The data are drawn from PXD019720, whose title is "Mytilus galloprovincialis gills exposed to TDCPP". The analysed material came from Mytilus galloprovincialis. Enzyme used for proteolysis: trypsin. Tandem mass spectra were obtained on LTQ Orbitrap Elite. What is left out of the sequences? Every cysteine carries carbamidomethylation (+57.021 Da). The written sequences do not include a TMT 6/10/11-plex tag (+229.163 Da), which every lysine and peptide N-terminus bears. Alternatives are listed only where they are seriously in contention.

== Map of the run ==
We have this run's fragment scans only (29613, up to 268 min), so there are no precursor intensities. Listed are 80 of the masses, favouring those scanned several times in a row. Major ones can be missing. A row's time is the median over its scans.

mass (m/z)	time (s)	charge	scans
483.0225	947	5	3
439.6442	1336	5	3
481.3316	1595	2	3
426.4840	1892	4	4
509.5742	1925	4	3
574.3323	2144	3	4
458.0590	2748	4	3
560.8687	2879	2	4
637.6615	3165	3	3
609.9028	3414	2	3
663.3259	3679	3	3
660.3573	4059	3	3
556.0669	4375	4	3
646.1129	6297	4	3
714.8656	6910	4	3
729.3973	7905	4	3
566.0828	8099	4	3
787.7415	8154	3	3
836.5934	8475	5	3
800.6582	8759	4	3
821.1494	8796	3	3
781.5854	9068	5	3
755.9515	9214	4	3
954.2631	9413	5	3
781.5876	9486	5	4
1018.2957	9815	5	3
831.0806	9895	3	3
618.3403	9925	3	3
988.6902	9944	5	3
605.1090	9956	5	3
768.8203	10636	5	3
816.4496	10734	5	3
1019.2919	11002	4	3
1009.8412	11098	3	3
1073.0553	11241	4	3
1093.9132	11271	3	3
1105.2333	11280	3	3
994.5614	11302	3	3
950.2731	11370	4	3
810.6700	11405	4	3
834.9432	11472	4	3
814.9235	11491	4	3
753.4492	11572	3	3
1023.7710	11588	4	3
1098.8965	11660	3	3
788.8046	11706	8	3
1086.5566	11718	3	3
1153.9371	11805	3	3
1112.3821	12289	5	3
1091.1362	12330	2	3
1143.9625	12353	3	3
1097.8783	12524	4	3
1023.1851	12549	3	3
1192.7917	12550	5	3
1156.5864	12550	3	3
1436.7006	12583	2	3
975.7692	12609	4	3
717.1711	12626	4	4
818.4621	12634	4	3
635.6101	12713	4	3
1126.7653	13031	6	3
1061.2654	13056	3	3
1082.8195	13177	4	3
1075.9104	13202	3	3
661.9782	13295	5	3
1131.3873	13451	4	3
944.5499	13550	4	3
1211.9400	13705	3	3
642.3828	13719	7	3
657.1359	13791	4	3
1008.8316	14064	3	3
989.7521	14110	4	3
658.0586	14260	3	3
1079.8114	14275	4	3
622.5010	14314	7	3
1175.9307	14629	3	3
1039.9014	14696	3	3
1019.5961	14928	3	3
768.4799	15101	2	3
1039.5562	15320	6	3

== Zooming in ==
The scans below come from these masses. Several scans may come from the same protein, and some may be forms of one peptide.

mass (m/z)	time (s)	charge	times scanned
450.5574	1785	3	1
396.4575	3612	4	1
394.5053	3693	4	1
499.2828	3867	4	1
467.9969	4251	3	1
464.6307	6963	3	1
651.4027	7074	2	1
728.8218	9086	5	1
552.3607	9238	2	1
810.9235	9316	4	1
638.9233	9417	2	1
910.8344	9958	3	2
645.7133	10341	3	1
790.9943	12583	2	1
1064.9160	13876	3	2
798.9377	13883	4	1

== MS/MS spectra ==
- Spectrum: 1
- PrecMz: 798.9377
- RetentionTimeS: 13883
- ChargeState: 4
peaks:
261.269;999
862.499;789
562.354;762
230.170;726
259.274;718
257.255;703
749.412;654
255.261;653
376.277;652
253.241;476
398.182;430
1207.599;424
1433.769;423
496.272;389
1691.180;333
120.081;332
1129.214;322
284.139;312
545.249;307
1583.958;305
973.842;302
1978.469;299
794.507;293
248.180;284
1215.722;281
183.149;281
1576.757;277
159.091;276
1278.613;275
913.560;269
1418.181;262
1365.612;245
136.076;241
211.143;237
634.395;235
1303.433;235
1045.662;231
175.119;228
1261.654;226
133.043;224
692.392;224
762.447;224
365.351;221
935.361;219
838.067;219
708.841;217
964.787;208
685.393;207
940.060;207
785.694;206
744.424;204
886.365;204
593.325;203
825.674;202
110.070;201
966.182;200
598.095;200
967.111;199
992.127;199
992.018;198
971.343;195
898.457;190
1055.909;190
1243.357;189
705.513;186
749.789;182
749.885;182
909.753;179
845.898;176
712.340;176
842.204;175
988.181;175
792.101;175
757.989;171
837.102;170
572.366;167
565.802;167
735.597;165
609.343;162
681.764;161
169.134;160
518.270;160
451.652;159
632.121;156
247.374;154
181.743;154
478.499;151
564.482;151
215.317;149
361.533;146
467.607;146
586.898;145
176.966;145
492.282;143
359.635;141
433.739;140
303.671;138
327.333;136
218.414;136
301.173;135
Matched peaks: 376.277 -> y1+ +K; 562.354 -> y2+ +W; 1215.722 -> y8+; 496.272 -> b2+ +HE; 593.325 -> b3+ +P; 692.392 -> b4+ +V; 749.412 -> b5+ +G; 862.499 -> b6+ +I; 1207.599 -> b9+ +CGQ; 1433.769 -> b11+ +II; 744.424 -> y4-NH3+; 398.182 -> internal-PWN; 545.249 -> internal-PWNF; 110.070 -> Imm-H; 120.081 -> Imm-F; 133.043 -> Imm-C(cam); 159.091 -> Imm-W; 230.170 -> intact tag
Assignment: HEPVGICGQIIPWNFPLLMQAWK (confidence 90%)
Protein: aldehyde dehydrogenase (NAD(+)) (MGAL_10B044664, A0A8B6CHV9)

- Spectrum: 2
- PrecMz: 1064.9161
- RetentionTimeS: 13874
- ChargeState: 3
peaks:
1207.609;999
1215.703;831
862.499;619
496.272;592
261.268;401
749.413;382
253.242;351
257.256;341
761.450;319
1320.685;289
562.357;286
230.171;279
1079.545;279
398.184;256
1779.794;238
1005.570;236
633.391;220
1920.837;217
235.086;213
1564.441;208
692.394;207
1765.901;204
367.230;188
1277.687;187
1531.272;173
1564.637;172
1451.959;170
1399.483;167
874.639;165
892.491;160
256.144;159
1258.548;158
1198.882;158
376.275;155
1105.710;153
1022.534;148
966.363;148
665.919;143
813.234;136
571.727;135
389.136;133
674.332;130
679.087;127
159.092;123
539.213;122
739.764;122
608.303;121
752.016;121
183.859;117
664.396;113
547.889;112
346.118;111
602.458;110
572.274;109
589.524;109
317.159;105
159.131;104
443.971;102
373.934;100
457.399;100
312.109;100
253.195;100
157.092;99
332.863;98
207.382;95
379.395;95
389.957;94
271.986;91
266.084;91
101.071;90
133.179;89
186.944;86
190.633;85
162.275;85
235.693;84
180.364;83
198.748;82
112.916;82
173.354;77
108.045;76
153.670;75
Same neutral mass as scan 1, at another charge and at about the same time. Shared peaks include scan 1's b2+, b4+, b5+, b6+, b9+, y1+, y2+ and y8+.
Matched peaks: 376.275 -> y1+ +K; 562.357 -> y2+ +W; 633.391 -> y3+ +A; 761.450 -> y4+ +Q; 892.491 -> y5+ +M; 1005.570 -> y6+ +L; 1215.703 -> y8+ +PL; 367.230 -> b1+ +H; 496.272 -> b2+ +E; 692.394 -> b4+ +PV; 749.413 -> b5+ +G; 862.499 -> b6+ +I; 1022.534 -> b7+ +C; 1079.545 -> b8+ +G; 1207.609 -> b9+ +Q; 1320.685 -> b10+ +I; 664.396 -> a4+; 346.118 -> internal-CGQ; 398.184 -> internal-PWN; 101.071 -> Imm-Q; 159.092 -> Imm-W; 230.171 -> intact tag
Assignment: HEPVGICGQIIPWNFPLLMQAWK (confidence 99%)
Protein: aldehyde dehydrogenase (NAD(+)) (MGAL_10B044664, A0A8B6CHV9)

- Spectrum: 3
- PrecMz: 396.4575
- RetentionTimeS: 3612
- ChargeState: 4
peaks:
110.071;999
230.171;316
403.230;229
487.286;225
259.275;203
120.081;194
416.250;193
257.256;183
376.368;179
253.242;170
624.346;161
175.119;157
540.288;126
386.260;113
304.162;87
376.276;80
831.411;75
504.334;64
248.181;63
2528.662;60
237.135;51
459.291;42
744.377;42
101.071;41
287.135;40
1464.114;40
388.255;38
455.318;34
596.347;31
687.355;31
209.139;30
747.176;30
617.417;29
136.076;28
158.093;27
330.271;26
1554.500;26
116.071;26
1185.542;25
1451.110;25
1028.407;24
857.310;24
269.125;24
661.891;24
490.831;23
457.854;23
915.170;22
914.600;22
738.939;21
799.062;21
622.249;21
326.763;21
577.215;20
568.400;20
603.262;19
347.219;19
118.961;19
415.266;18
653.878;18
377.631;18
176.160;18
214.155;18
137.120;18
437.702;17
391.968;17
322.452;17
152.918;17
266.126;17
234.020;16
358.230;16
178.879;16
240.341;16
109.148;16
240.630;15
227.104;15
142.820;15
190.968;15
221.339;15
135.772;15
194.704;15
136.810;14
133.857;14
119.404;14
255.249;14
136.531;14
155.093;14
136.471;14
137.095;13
Matched peaks: 175.119 -> y1+ +R; 304.162 -> y2+ +E; 403.230 -> y3+ +V; 540.288 -> y4+ +H; 687.355 -> y5+ +F; 744.377 -> y6+ +G; 831.411 -> y7+ +S; 416.250 -> b1+ +W; 487.286 -> b2+ +A; 624.346 -> b3+ +H; 158.093 -> y1-NH3+; 287.135 -> y2-NH3+; 388.255 -> a1+; 459.291 -> a2+; 596.347 -> a3+; 209.139 -> internal-HV-CO; 237.135 -> internal-HV; 266.126 -> internal-HQ; 101.071 -> Imm-Q; 110.071 -> Imm-H; 120.081 -> Imm-F; 230.171 -> intact tag
Assignment: WAHQSGFHVER (confidence 99%)
Protein: Isoleucine--tRNA ligase, cytoplasmic (MGAL_10B019699, A0A8B6DZ60)

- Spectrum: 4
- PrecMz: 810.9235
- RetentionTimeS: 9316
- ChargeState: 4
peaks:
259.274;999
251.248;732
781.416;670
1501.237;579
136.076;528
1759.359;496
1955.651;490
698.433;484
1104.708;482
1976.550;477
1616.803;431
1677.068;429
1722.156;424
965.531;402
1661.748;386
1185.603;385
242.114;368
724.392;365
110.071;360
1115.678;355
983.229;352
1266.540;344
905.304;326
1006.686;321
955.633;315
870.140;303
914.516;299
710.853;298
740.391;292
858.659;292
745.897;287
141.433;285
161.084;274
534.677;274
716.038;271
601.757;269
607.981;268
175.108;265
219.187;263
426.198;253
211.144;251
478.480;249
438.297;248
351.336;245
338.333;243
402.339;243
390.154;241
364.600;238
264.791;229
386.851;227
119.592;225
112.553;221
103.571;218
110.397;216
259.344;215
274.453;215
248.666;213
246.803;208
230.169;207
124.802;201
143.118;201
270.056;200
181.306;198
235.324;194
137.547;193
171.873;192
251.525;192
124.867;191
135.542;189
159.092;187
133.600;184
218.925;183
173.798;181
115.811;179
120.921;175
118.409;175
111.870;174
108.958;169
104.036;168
Matched peaks: nothing assigned
Assignment: none found

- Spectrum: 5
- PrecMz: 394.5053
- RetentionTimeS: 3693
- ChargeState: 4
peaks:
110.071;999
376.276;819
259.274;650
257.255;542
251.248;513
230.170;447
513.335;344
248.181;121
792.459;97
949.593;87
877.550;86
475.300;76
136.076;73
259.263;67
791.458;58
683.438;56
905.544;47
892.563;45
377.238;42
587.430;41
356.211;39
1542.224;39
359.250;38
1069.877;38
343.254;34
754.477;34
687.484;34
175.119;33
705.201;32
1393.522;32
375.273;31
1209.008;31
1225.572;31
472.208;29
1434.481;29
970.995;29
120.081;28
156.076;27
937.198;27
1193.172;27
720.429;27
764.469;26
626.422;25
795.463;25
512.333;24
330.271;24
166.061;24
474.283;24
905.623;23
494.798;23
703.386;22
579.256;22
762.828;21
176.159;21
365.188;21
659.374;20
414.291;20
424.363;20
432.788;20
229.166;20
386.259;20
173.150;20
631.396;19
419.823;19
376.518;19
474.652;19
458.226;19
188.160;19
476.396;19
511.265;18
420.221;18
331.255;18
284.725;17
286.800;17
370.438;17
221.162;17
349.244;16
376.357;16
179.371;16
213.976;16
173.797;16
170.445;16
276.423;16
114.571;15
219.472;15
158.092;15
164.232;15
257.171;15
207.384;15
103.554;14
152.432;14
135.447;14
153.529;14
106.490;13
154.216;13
Matched peaks: 376.276 -> y1+ +K; 513.335 -> y2+ +H; 257.171 -> y2++; 626.422 -> y3+ +L; 683.438 -> y4+ +G; 754.477 -> y5+ +A; 494.798 -> y7++ +YA; 587.430 -> b1+ +K; 892.563 -> b4+ +YAA; 949.593 -> b5+ +G; 475.300 -> b5++; 359.250 -> y1-NH3+; 110.071 -> Imm-H; 136.076 -> Imm-Y; 230.170 -> intact tag
Assignment: KYAAGLHK (confidence 99%)
Protein: Sulfide:quinone oxidoreductase, mitochondrial (MGAL_10B058865, A0A8B6HA03)

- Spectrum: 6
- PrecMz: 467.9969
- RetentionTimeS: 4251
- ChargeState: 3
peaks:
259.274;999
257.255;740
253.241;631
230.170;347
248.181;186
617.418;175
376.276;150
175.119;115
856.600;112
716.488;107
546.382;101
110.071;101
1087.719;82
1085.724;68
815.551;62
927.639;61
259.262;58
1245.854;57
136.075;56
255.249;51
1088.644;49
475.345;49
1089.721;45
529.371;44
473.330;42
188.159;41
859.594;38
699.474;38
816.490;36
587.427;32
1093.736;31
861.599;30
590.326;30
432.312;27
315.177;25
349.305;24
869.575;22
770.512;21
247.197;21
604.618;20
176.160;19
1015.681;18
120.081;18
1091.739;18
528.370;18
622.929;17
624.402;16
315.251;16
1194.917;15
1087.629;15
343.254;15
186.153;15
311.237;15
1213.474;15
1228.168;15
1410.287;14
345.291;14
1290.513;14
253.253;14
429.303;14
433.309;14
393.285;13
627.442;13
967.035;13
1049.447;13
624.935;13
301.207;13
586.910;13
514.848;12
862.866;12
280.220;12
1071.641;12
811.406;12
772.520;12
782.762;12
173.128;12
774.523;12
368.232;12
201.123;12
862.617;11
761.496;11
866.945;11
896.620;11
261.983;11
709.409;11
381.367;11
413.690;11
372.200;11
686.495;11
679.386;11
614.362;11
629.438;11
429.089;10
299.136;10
Matched peaks: 376.276 -> y1+ +K; 475.345 -> y2+ +V; 546.382 -> y3+ +A; 617.418 -> y4+ +A; 716.488 -> y5+ +V; 815.551 -> y6+ +V; 587.427 -> b1+ +K; 686.495 -> b2+ +V; 393.285 -> b3++ +V; 856.600 -> b4+ +A; 927.639 -> b5+ +A; 528.370 -> y3-H2O+; 230.170 -> intact tag
Assignment: KVVAAVK (confidence 99%)
Protein: Isoleucine--tRNA ligase, cytoplasmic (MGAL_10B019699, A0A8B6DZ60)

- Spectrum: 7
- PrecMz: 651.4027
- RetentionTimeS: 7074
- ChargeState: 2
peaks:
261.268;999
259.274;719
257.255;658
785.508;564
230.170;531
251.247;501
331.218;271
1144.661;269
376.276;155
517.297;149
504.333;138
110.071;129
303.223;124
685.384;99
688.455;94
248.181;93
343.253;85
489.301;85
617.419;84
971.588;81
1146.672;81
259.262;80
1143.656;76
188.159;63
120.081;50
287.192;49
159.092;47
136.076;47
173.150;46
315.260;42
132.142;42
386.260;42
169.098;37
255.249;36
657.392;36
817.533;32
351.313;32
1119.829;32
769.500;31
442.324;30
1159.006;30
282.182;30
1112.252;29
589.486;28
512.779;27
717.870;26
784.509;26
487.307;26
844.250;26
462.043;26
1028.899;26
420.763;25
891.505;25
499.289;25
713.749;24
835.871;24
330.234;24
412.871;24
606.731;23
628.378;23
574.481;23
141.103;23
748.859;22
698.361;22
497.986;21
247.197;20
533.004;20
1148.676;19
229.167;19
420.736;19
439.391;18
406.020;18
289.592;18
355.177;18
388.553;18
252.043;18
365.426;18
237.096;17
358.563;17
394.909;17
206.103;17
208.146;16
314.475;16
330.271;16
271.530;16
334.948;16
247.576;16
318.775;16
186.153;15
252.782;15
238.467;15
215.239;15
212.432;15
Matched peaks: 376.276 -> y1+ +K; 504.333 -> y2+ +Q; 617.419 -> y3+ +I; 688.455 -> y4+ +A; 785.508 -> y5+ +P; 971.588 -> y6+ +W; 331.218 -> b1+ +T; 517.297 -> b2+ +W; 685.384 -> b4+ +PA; 487.307 -> y2-NH3+; 499.289 -> b2-H2O+; 303.223 -> a1+; 489.301 -> a2+; 657.392 -> a4+; 282.182 -> internal-PAI; 355.177 -> internal-WPA; 159.092 -> Imm-W; 230.170 -> intact tag
Assignment: TWPAIQK (confidence 99%)
Protein: Sulfide:quinone oxidoreductase, mitochondrial (MGAL_10B058865, A0A8B6HA03)

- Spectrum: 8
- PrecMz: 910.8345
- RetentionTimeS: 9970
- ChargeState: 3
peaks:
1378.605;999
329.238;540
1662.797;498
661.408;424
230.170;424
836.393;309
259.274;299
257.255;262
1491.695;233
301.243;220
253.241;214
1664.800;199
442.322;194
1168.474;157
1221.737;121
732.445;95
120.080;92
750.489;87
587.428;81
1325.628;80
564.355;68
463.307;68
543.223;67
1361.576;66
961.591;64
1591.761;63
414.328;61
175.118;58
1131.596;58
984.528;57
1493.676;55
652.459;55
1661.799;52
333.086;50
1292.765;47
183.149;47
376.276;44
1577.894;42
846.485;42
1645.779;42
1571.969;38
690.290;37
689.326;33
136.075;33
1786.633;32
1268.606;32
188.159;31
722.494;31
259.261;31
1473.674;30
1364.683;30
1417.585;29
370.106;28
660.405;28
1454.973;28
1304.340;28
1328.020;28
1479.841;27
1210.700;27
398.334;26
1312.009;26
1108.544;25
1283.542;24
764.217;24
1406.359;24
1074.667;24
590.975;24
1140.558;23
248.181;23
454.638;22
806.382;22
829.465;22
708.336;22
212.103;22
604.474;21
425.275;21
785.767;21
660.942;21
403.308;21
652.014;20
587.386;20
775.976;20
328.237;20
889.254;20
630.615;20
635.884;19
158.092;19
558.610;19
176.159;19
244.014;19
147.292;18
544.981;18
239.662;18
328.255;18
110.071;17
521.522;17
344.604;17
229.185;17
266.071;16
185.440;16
Matched peaks: 376.276 -> y1+ +K; 463.307 -> y2+ +S; 564.355 -> y3+ +T; 661.408 -> y4+ +P; 732.445 -> y5+ +A; 846.485 -> y6+ +N; 1268.606 -> y9+ +DCF; 1325.628 -> y10+ +G; 587.428 -> b1+ +K; 750.489 -> b2+ +Y; 961.591 -> b4+ +PN; 1074.667 -> b5+ +I; 1221.737 -> b6+ +F; 1292.765 -> b7+ +A; 1577.894 -> b10+ +IGD; 829.465 -> y6-NH3+; 722.494 -> a2+; 120.080 -> Imm-F; 136.075 -> Imm-Y; 230.170 -> intact tag
Assignment: KYPNIFAIGDCFNAPTSK (confidence 99%)
Protein: Sulfide:quinone oxidoreductase, mitochondrial (MGAL_10B058865, A0A8B6HA03)

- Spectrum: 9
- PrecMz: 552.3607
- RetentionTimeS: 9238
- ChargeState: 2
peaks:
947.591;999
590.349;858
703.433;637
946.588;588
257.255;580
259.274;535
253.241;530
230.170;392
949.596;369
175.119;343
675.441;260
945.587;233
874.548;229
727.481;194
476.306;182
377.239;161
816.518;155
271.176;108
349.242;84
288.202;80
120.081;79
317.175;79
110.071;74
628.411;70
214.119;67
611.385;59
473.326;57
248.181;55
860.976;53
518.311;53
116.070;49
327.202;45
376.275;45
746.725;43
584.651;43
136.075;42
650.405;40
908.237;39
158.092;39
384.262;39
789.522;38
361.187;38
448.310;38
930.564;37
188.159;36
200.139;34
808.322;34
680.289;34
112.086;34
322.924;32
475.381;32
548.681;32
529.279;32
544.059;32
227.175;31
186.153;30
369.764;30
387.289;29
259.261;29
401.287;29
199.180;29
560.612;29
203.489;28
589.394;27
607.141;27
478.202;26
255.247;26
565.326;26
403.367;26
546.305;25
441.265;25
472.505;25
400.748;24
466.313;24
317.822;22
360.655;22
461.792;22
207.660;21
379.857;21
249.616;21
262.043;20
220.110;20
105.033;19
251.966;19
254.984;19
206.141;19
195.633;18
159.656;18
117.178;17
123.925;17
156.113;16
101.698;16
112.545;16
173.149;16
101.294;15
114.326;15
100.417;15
Matched peaks: 175.119 -> y1+ +R; 288.202 -> y2+ +I; 401.287 -> y3+ +I; 628.411 -> y5+ +NL; 727.481 -> y6+ +V; 377.239 -> b1+ +F; 476.306 -> b2+ +V; 590.349 -> b3+ +N; 703.433 -> b4+ +L; 816.518 -> b5+ +I; 158.092 -> y1-NH3+; 271.176 -> y2-NH3+; 384.262 -> y3-NH3+; 611.385 -> y5-NH3+; 349.242 -> a1+; 448.310 -> a2+; 675.441 -> a4+; 327.202 -> internal-VNL; 112.086 -> Imm-R-NH3; 120.081 -> Imm-F; 230.170 -> intact tag
Assignment: FVNLIIR (confidence 98%)
Protein: EF-hand domain-containing protein (MGAL_10B006061, A0A8B6FWZ8)

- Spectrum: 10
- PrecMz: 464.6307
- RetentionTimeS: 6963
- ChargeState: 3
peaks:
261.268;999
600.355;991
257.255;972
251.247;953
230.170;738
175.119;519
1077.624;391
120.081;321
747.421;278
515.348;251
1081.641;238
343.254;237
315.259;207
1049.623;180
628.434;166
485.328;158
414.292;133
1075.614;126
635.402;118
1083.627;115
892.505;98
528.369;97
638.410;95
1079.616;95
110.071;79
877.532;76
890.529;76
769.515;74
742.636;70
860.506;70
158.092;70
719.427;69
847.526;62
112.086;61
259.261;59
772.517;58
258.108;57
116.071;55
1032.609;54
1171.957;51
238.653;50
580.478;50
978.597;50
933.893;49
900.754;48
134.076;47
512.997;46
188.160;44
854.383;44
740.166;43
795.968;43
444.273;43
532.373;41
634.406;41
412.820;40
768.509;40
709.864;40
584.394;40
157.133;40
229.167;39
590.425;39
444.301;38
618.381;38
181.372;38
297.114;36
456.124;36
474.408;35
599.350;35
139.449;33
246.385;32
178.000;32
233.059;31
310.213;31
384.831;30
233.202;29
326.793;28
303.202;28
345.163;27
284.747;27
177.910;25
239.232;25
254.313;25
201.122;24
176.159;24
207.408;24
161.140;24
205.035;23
Matched peaks: 175.119 -> y1+ +R; 532.373 -> y2+ +K; 978.597 -> y6+; 1049.623 -> y7+ +A; 343.254 -> b1+ +L; 414.292 -> b2+ +A; 485.328 -> b3+ +A; 600.355 -> b4+ +D; 747.421 -> b5+ +F; 860.506 -> b6+ +L; 158.092 -> y1-NH3+; 515.348 -> y2-NH3+; 628.434 -> y3-NH3+; 890.529 -> y5-NH3+; 1032.609 -> y7-NH3+; 315.259 -> a1+; 719.427 -> a5+; 258.108 -> internal-AAD; 112.086 -> Imm-R-NH3; 120.081 -> Imm-F; 230.170 -> intact tag
Assignment: LAADFLKR (confidence 99%)
Protein: aspartate transaminase (MGAL_10B042773, A0A8B6GLQ5)

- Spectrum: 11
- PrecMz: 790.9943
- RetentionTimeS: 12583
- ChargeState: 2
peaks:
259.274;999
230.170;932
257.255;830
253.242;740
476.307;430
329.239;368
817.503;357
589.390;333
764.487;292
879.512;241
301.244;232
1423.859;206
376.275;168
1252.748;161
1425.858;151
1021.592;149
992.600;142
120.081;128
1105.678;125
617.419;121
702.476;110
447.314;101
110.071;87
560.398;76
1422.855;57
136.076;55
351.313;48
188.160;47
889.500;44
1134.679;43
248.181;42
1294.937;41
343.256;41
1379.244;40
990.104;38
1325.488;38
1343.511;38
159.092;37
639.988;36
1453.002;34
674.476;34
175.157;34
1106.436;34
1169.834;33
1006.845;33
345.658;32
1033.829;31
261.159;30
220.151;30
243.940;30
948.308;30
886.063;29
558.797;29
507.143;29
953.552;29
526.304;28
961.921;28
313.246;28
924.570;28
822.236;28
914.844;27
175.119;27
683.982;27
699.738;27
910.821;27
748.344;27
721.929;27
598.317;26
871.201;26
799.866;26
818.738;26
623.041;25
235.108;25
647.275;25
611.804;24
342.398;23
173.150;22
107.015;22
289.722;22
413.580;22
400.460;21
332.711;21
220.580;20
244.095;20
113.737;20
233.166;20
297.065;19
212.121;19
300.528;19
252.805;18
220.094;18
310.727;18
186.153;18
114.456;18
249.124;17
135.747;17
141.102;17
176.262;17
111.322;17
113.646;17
Matched peaks: 376.275 -> y1+ +K; 447.314 -> y2+ +A; 560.398 -> y3+ +L; 617.419 -> y4+ +G; 764.487 -> y5+ +F; 879.512 -> y6+ +D; 992.600 -> y7+ +I; 1105.678 -> y8+ +L; 1252.748 -> y9+ +F; 329.239 -> b1+ +V; 476.307 -> b2+ +F; 589.390 -> b3+ +L; 702.476 -> b4+ +I; 817.503 -> b5+ +D; 1021.592 -> b7+ +FG; 1134.679 -> b8+ +L; 301.244 -> a1+; 674.476 -> a4+; 120.081 -> Imm-F; 230.170 -> intact tag
Assignment: VFLIDFGLAK (confidence 99%)
Protein: Casein kinase I isoform alpha (MGAL_10B043233, A0A8B6HH78)

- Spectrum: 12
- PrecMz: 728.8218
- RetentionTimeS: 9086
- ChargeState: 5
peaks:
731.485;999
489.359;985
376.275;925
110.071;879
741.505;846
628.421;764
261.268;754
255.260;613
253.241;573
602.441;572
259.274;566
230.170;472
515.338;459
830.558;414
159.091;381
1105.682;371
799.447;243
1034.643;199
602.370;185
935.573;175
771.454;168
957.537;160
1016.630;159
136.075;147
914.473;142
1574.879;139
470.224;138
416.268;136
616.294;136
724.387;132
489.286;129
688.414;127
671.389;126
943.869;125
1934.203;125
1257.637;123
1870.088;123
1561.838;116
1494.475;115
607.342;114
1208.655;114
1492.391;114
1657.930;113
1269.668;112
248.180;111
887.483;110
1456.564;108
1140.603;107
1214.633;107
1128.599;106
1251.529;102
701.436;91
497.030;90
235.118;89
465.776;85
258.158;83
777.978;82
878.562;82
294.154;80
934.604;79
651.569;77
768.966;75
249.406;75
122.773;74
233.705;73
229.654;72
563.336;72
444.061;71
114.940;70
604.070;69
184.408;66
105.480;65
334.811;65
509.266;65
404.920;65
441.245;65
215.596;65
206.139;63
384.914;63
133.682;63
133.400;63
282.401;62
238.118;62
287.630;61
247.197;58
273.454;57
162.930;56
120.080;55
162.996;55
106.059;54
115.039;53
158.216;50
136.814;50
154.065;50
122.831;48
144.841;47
Matched peaks: 376.275 -> y1+ +K; 489.359 -> y2+ +I; 602.441 -> y3+ +I; 731.485 -> y4+ +E; 830.558 -> y5+ +V; 1016.630 -> y6+ +W; 416.268 -> b2+ +SV; 515.338 -> b3+ +V; 628.421 -> b4+ +I; 741.505 -> b5+ +L; 878.562 -> b6+ +H; 935.573 -> b7+ +G; 1034.643 -> b8+ +V; 1105.682 -> b9+ +A; 294.154 -> internal-HGV; 470.224 -> internal-PTGVD; 671.389 -> internal-DPTK; 799.447 -> internal-PTKDQ; 110.071 -> Imm-H; 159.091 -> Imm-W; 230.170 -> intact tag
Assignment: SVVILHGVAHNPTGVDPTKDQWVEIIK (confidence 99%)
Protein: aspartate transaminase (MGAL_10B042773, A0A8B6GLQ5)

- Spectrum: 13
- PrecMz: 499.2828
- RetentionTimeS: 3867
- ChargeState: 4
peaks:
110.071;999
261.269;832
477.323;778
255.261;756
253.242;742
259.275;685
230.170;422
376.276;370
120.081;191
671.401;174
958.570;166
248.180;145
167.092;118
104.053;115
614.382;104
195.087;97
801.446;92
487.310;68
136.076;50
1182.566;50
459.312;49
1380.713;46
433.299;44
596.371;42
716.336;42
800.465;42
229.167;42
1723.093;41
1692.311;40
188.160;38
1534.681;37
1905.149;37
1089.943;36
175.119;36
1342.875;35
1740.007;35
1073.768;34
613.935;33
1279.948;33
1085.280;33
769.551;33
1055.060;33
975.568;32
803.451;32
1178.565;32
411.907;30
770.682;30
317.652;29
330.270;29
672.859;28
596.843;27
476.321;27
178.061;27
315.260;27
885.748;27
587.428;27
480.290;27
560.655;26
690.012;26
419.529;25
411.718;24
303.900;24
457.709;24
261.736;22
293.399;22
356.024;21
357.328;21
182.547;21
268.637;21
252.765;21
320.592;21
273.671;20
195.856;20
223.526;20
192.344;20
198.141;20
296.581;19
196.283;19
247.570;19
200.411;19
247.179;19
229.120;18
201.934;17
Matched peaks: 376.276 -> y1+ +K; 477.323 -> y2+ +T; 614.382 -> y3+ +H; 671.401 -> y4+ +G; 587.428 -> b1+ +K; 958.570 -> b5+; 596.843 -> b7++ +FS; 459.312 -> y2-H2O+; 596.371 -> y3-H2O+; 104.053 -> Imm-M; 110.071 -> Imm-H; 120.081 -> Imm-F; 230.170 -> intact tag
Assignment: KAQGDFSMGHTK (confidence 99%)
Protein: Heterogeneous nuclear ribonucleoprotein R (MGAL_10B033442, A0A8B6EPK5)

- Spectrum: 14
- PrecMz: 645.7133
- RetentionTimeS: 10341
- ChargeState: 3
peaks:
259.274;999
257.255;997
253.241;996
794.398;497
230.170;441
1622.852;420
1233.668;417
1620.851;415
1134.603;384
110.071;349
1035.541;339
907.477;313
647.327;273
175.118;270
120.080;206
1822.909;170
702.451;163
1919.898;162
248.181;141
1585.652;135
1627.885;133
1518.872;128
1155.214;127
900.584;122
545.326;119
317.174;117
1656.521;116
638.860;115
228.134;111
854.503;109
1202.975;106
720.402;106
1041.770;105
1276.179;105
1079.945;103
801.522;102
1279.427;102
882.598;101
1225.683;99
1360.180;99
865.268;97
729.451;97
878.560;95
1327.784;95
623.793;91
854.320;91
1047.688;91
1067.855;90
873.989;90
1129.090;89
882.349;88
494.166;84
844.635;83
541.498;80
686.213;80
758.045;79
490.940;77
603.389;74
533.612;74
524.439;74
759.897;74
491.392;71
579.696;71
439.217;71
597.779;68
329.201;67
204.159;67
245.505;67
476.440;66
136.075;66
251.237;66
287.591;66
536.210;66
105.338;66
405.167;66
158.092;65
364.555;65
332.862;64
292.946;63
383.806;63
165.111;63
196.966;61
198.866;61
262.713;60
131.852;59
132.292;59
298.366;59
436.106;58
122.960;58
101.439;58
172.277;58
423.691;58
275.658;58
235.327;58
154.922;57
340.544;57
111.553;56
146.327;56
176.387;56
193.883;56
Matched peaks: 175.118 -> y1+ +R; 647.327 -> y5+; 794.398 -> y6+ +F; 907.477 -> y7+ +I; 1035.541 -> y8+ +Q; 1134.603 -> y9+ +V; 1233.668 -> y10+ +V; 702.451 -> b2+ +KD; 801.522 -> b3+ +V; 900.584 -> b4+ +V; 158.092 -> y1-NH3+; 120.080 -> Imm-F; 230.170 -> intact tag
Assignment: KDVVQIFNNMLR (confidence 99%)
Protein: Calcium binding protein 39 (MGAL_10B079328, A0A8B6E768)

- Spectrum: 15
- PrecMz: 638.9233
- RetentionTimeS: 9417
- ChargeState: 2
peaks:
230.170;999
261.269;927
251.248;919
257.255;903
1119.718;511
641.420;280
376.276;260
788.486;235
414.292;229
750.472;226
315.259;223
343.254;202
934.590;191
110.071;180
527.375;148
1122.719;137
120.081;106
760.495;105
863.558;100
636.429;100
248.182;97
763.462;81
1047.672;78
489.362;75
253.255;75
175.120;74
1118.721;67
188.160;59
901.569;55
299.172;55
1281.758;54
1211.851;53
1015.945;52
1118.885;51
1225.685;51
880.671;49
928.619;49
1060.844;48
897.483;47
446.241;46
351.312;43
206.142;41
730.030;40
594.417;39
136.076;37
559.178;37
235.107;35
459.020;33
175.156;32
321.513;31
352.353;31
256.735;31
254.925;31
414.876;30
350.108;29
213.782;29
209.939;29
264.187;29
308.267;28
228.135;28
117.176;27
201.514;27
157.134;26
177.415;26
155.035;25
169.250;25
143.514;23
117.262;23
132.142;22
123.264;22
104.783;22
Matched peaks: 376.276 -> y1+ +K; 489.362 -> y2+ +I; 636.429 -> y3+ +F; 750.472 -> y4+ +N; 863.558 -> y5+ +L; 934.590 -> y6+ +A; 343.254 -> b1+ +I; 414.292 -> b2+ +A; 527.375 -> b3+ +L; 641.420 -> b4+ +N; 788.486 -> b5+ +F; 901.569 -> b6+ +I; 315.259 -> a1+; 760.495 -> a5+; 299.172 -> internal-ALN; 446.241 -> internal-ALNF; 120.081 -> Imm-F; 230.170 -> intact tag
Assignment: IALNFIK (confidence 50%) / IAINFLK (confidence 50%)
These differ only by I and L, which have the same mass.
Protein: RZ-type domain-containing protein (MGAL_10B053864, A0A8B6FLH1)

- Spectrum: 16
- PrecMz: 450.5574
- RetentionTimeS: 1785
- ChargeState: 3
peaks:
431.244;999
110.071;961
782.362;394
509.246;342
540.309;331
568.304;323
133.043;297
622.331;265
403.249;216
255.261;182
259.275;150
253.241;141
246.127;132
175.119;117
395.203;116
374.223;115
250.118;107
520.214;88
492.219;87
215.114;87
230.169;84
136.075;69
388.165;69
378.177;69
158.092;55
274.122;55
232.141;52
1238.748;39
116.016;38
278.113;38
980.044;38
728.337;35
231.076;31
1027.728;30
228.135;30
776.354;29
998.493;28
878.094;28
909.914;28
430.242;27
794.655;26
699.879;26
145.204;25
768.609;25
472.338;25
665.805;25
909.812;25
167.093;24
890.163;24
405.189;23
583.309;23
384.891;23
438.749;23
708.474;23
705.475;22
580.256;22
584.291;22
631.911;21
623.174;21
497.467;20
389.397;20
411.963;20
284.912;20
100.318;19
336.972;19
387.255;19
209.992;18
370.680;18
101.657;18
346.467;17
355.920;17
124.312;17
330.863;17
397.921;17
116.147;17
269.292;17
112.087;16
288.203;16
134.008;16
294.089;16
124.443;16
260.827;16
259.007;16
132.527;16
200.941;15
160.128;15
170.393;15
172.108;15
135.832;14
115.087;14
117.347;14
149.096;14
Matched peaks: 175.119 -> y1+ +R; 232.141 -> y2+ +G; 395.203 -> y3+ +Y; 509.246 -> y4+ +N; 622.331 -> y5+ +I; 782.362 -> y6+ +C; 374.223 -> b2+ +SG; 431.244 -> b3+ +G; 568.304 -> b4+ +H; 728.337 -> b5+ +C; 158.092 -> y1-NH3+; 215.114 -> y2-NH3+; 378.177 -> y3-NH3+; 492.219 -> y4-NH3+; 403.249 -> a3+; 540.309 -> a4+; 228.135 -> internal-IN; 246.127 -> internal-CI-CO; 250.118 -> internal-NY-CO; 274.122 -> internal-CI; 278.113 -> internal-NY; 388.165 -> internal-CIN; 110.071 -> Imm-H; 112.087 -> Imm-R-NH3; 133.043 -> Imm-C(cam); 136.075 -> Imm-Y; 230.169 -> intact tag
Assignment: SGGHCINYGR (confidence 99%)
Protein: Uncharacterized protein (MGAL_10B015669, A0A8B6G2P8)

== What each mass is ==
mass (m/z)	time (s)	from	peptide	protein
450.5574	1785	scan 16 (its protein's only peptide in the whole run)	SGGHCINYGR	Uncharacterized protein (A0A8B6G2P8) (rests on one peptide)
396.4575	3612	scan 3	WAHQSGFHVER	Isoleucine--tRNA ligase, cytoplasmic (A0A8B6DZ60)
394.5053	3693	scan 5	KYAAGLHK	Sulfide:quinone oxidoreductase, mitochondrial (A0A8B6HA03)
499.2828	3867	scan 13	KAQGDFSMGHTK	Heterogeneous nuclear ribonucleoprotein R (A0A8B6EPK5)
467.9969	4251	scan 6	KVVAAVK	Isoleucine--tRNA ligase, cytoplasmic (A0A8B6DZ60)
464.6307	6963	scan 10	LAADFLKR	aspartate transaminase (A0A8B6GLQ5)
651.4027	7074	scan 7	TWPAIQK	Sulfide:quinone oxidoreductase, mitochondrial (A0A8B6HA03)
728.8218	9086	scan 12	SVVILHGVAHNPTGVDPTKDQWVEIIK	aspartate transaminase (A0A8B6GLQ5)
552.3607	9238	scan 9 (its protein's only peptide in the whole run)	FVNLIIR	EF-hand domain-containing protein (A0A8B6FWZ8) (rests on one peptide)
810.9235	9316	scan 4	unknown	-
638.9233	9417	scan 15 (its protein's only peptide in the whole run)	IALNFIK (I or L uncertain)	RZ-type domain-containing protein (A0A8B6FLH1) (rests on one peptide)
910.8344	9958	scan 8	KYPNIFAIGDCFNAPTSK	Sulfide:quinone oxidoreductase, mitochondrial (A0A8B6HA03)
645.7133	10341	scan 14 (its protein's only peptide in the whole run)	KDVVQIFNNMLR	Calcium binding protein 39 (A0A8B6E768) (rests on one peptide)
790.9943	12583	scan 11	VFLIDFGLAK	Casein kinase I isoform alpha (A0A8B6HH78)
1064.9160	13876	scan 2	HEPVGICGQIIPWNFPLLMQAWK	aldehyde dehydrogenase (NAD(+)) (A0A8B6CHV9)
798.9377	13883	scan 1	HEPVGICGQIIPWNFPLLMQAWK	aldehyde dehydrogenase (NAD(+)) (A0A8B6CHV9)

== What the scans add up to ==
- Scans 3 and 6: 2 peptides of Isoleucine--tRNA ligase, cytoplasmic (MGAL_10B019699, A0A8B6DZ60). These scans cover residues 71-81 and 910-916 of its 1274 residues.
- Scans 5, 7 and 8: 3 peptides of Sulfide:quinone oxidoreductase, mitochondrial (MGAL_10B058865, A0A8B6HA03). These scans cover residues 165-171, 228-235 and 314-331 of its 446 residues.
- Scans 10 and 12: 2 peptides of aspartate transaminase (MGAL_10B042773, A0A8B6GLQ5). These scans cover residues 113-120 and 178-204 of its 408 residues.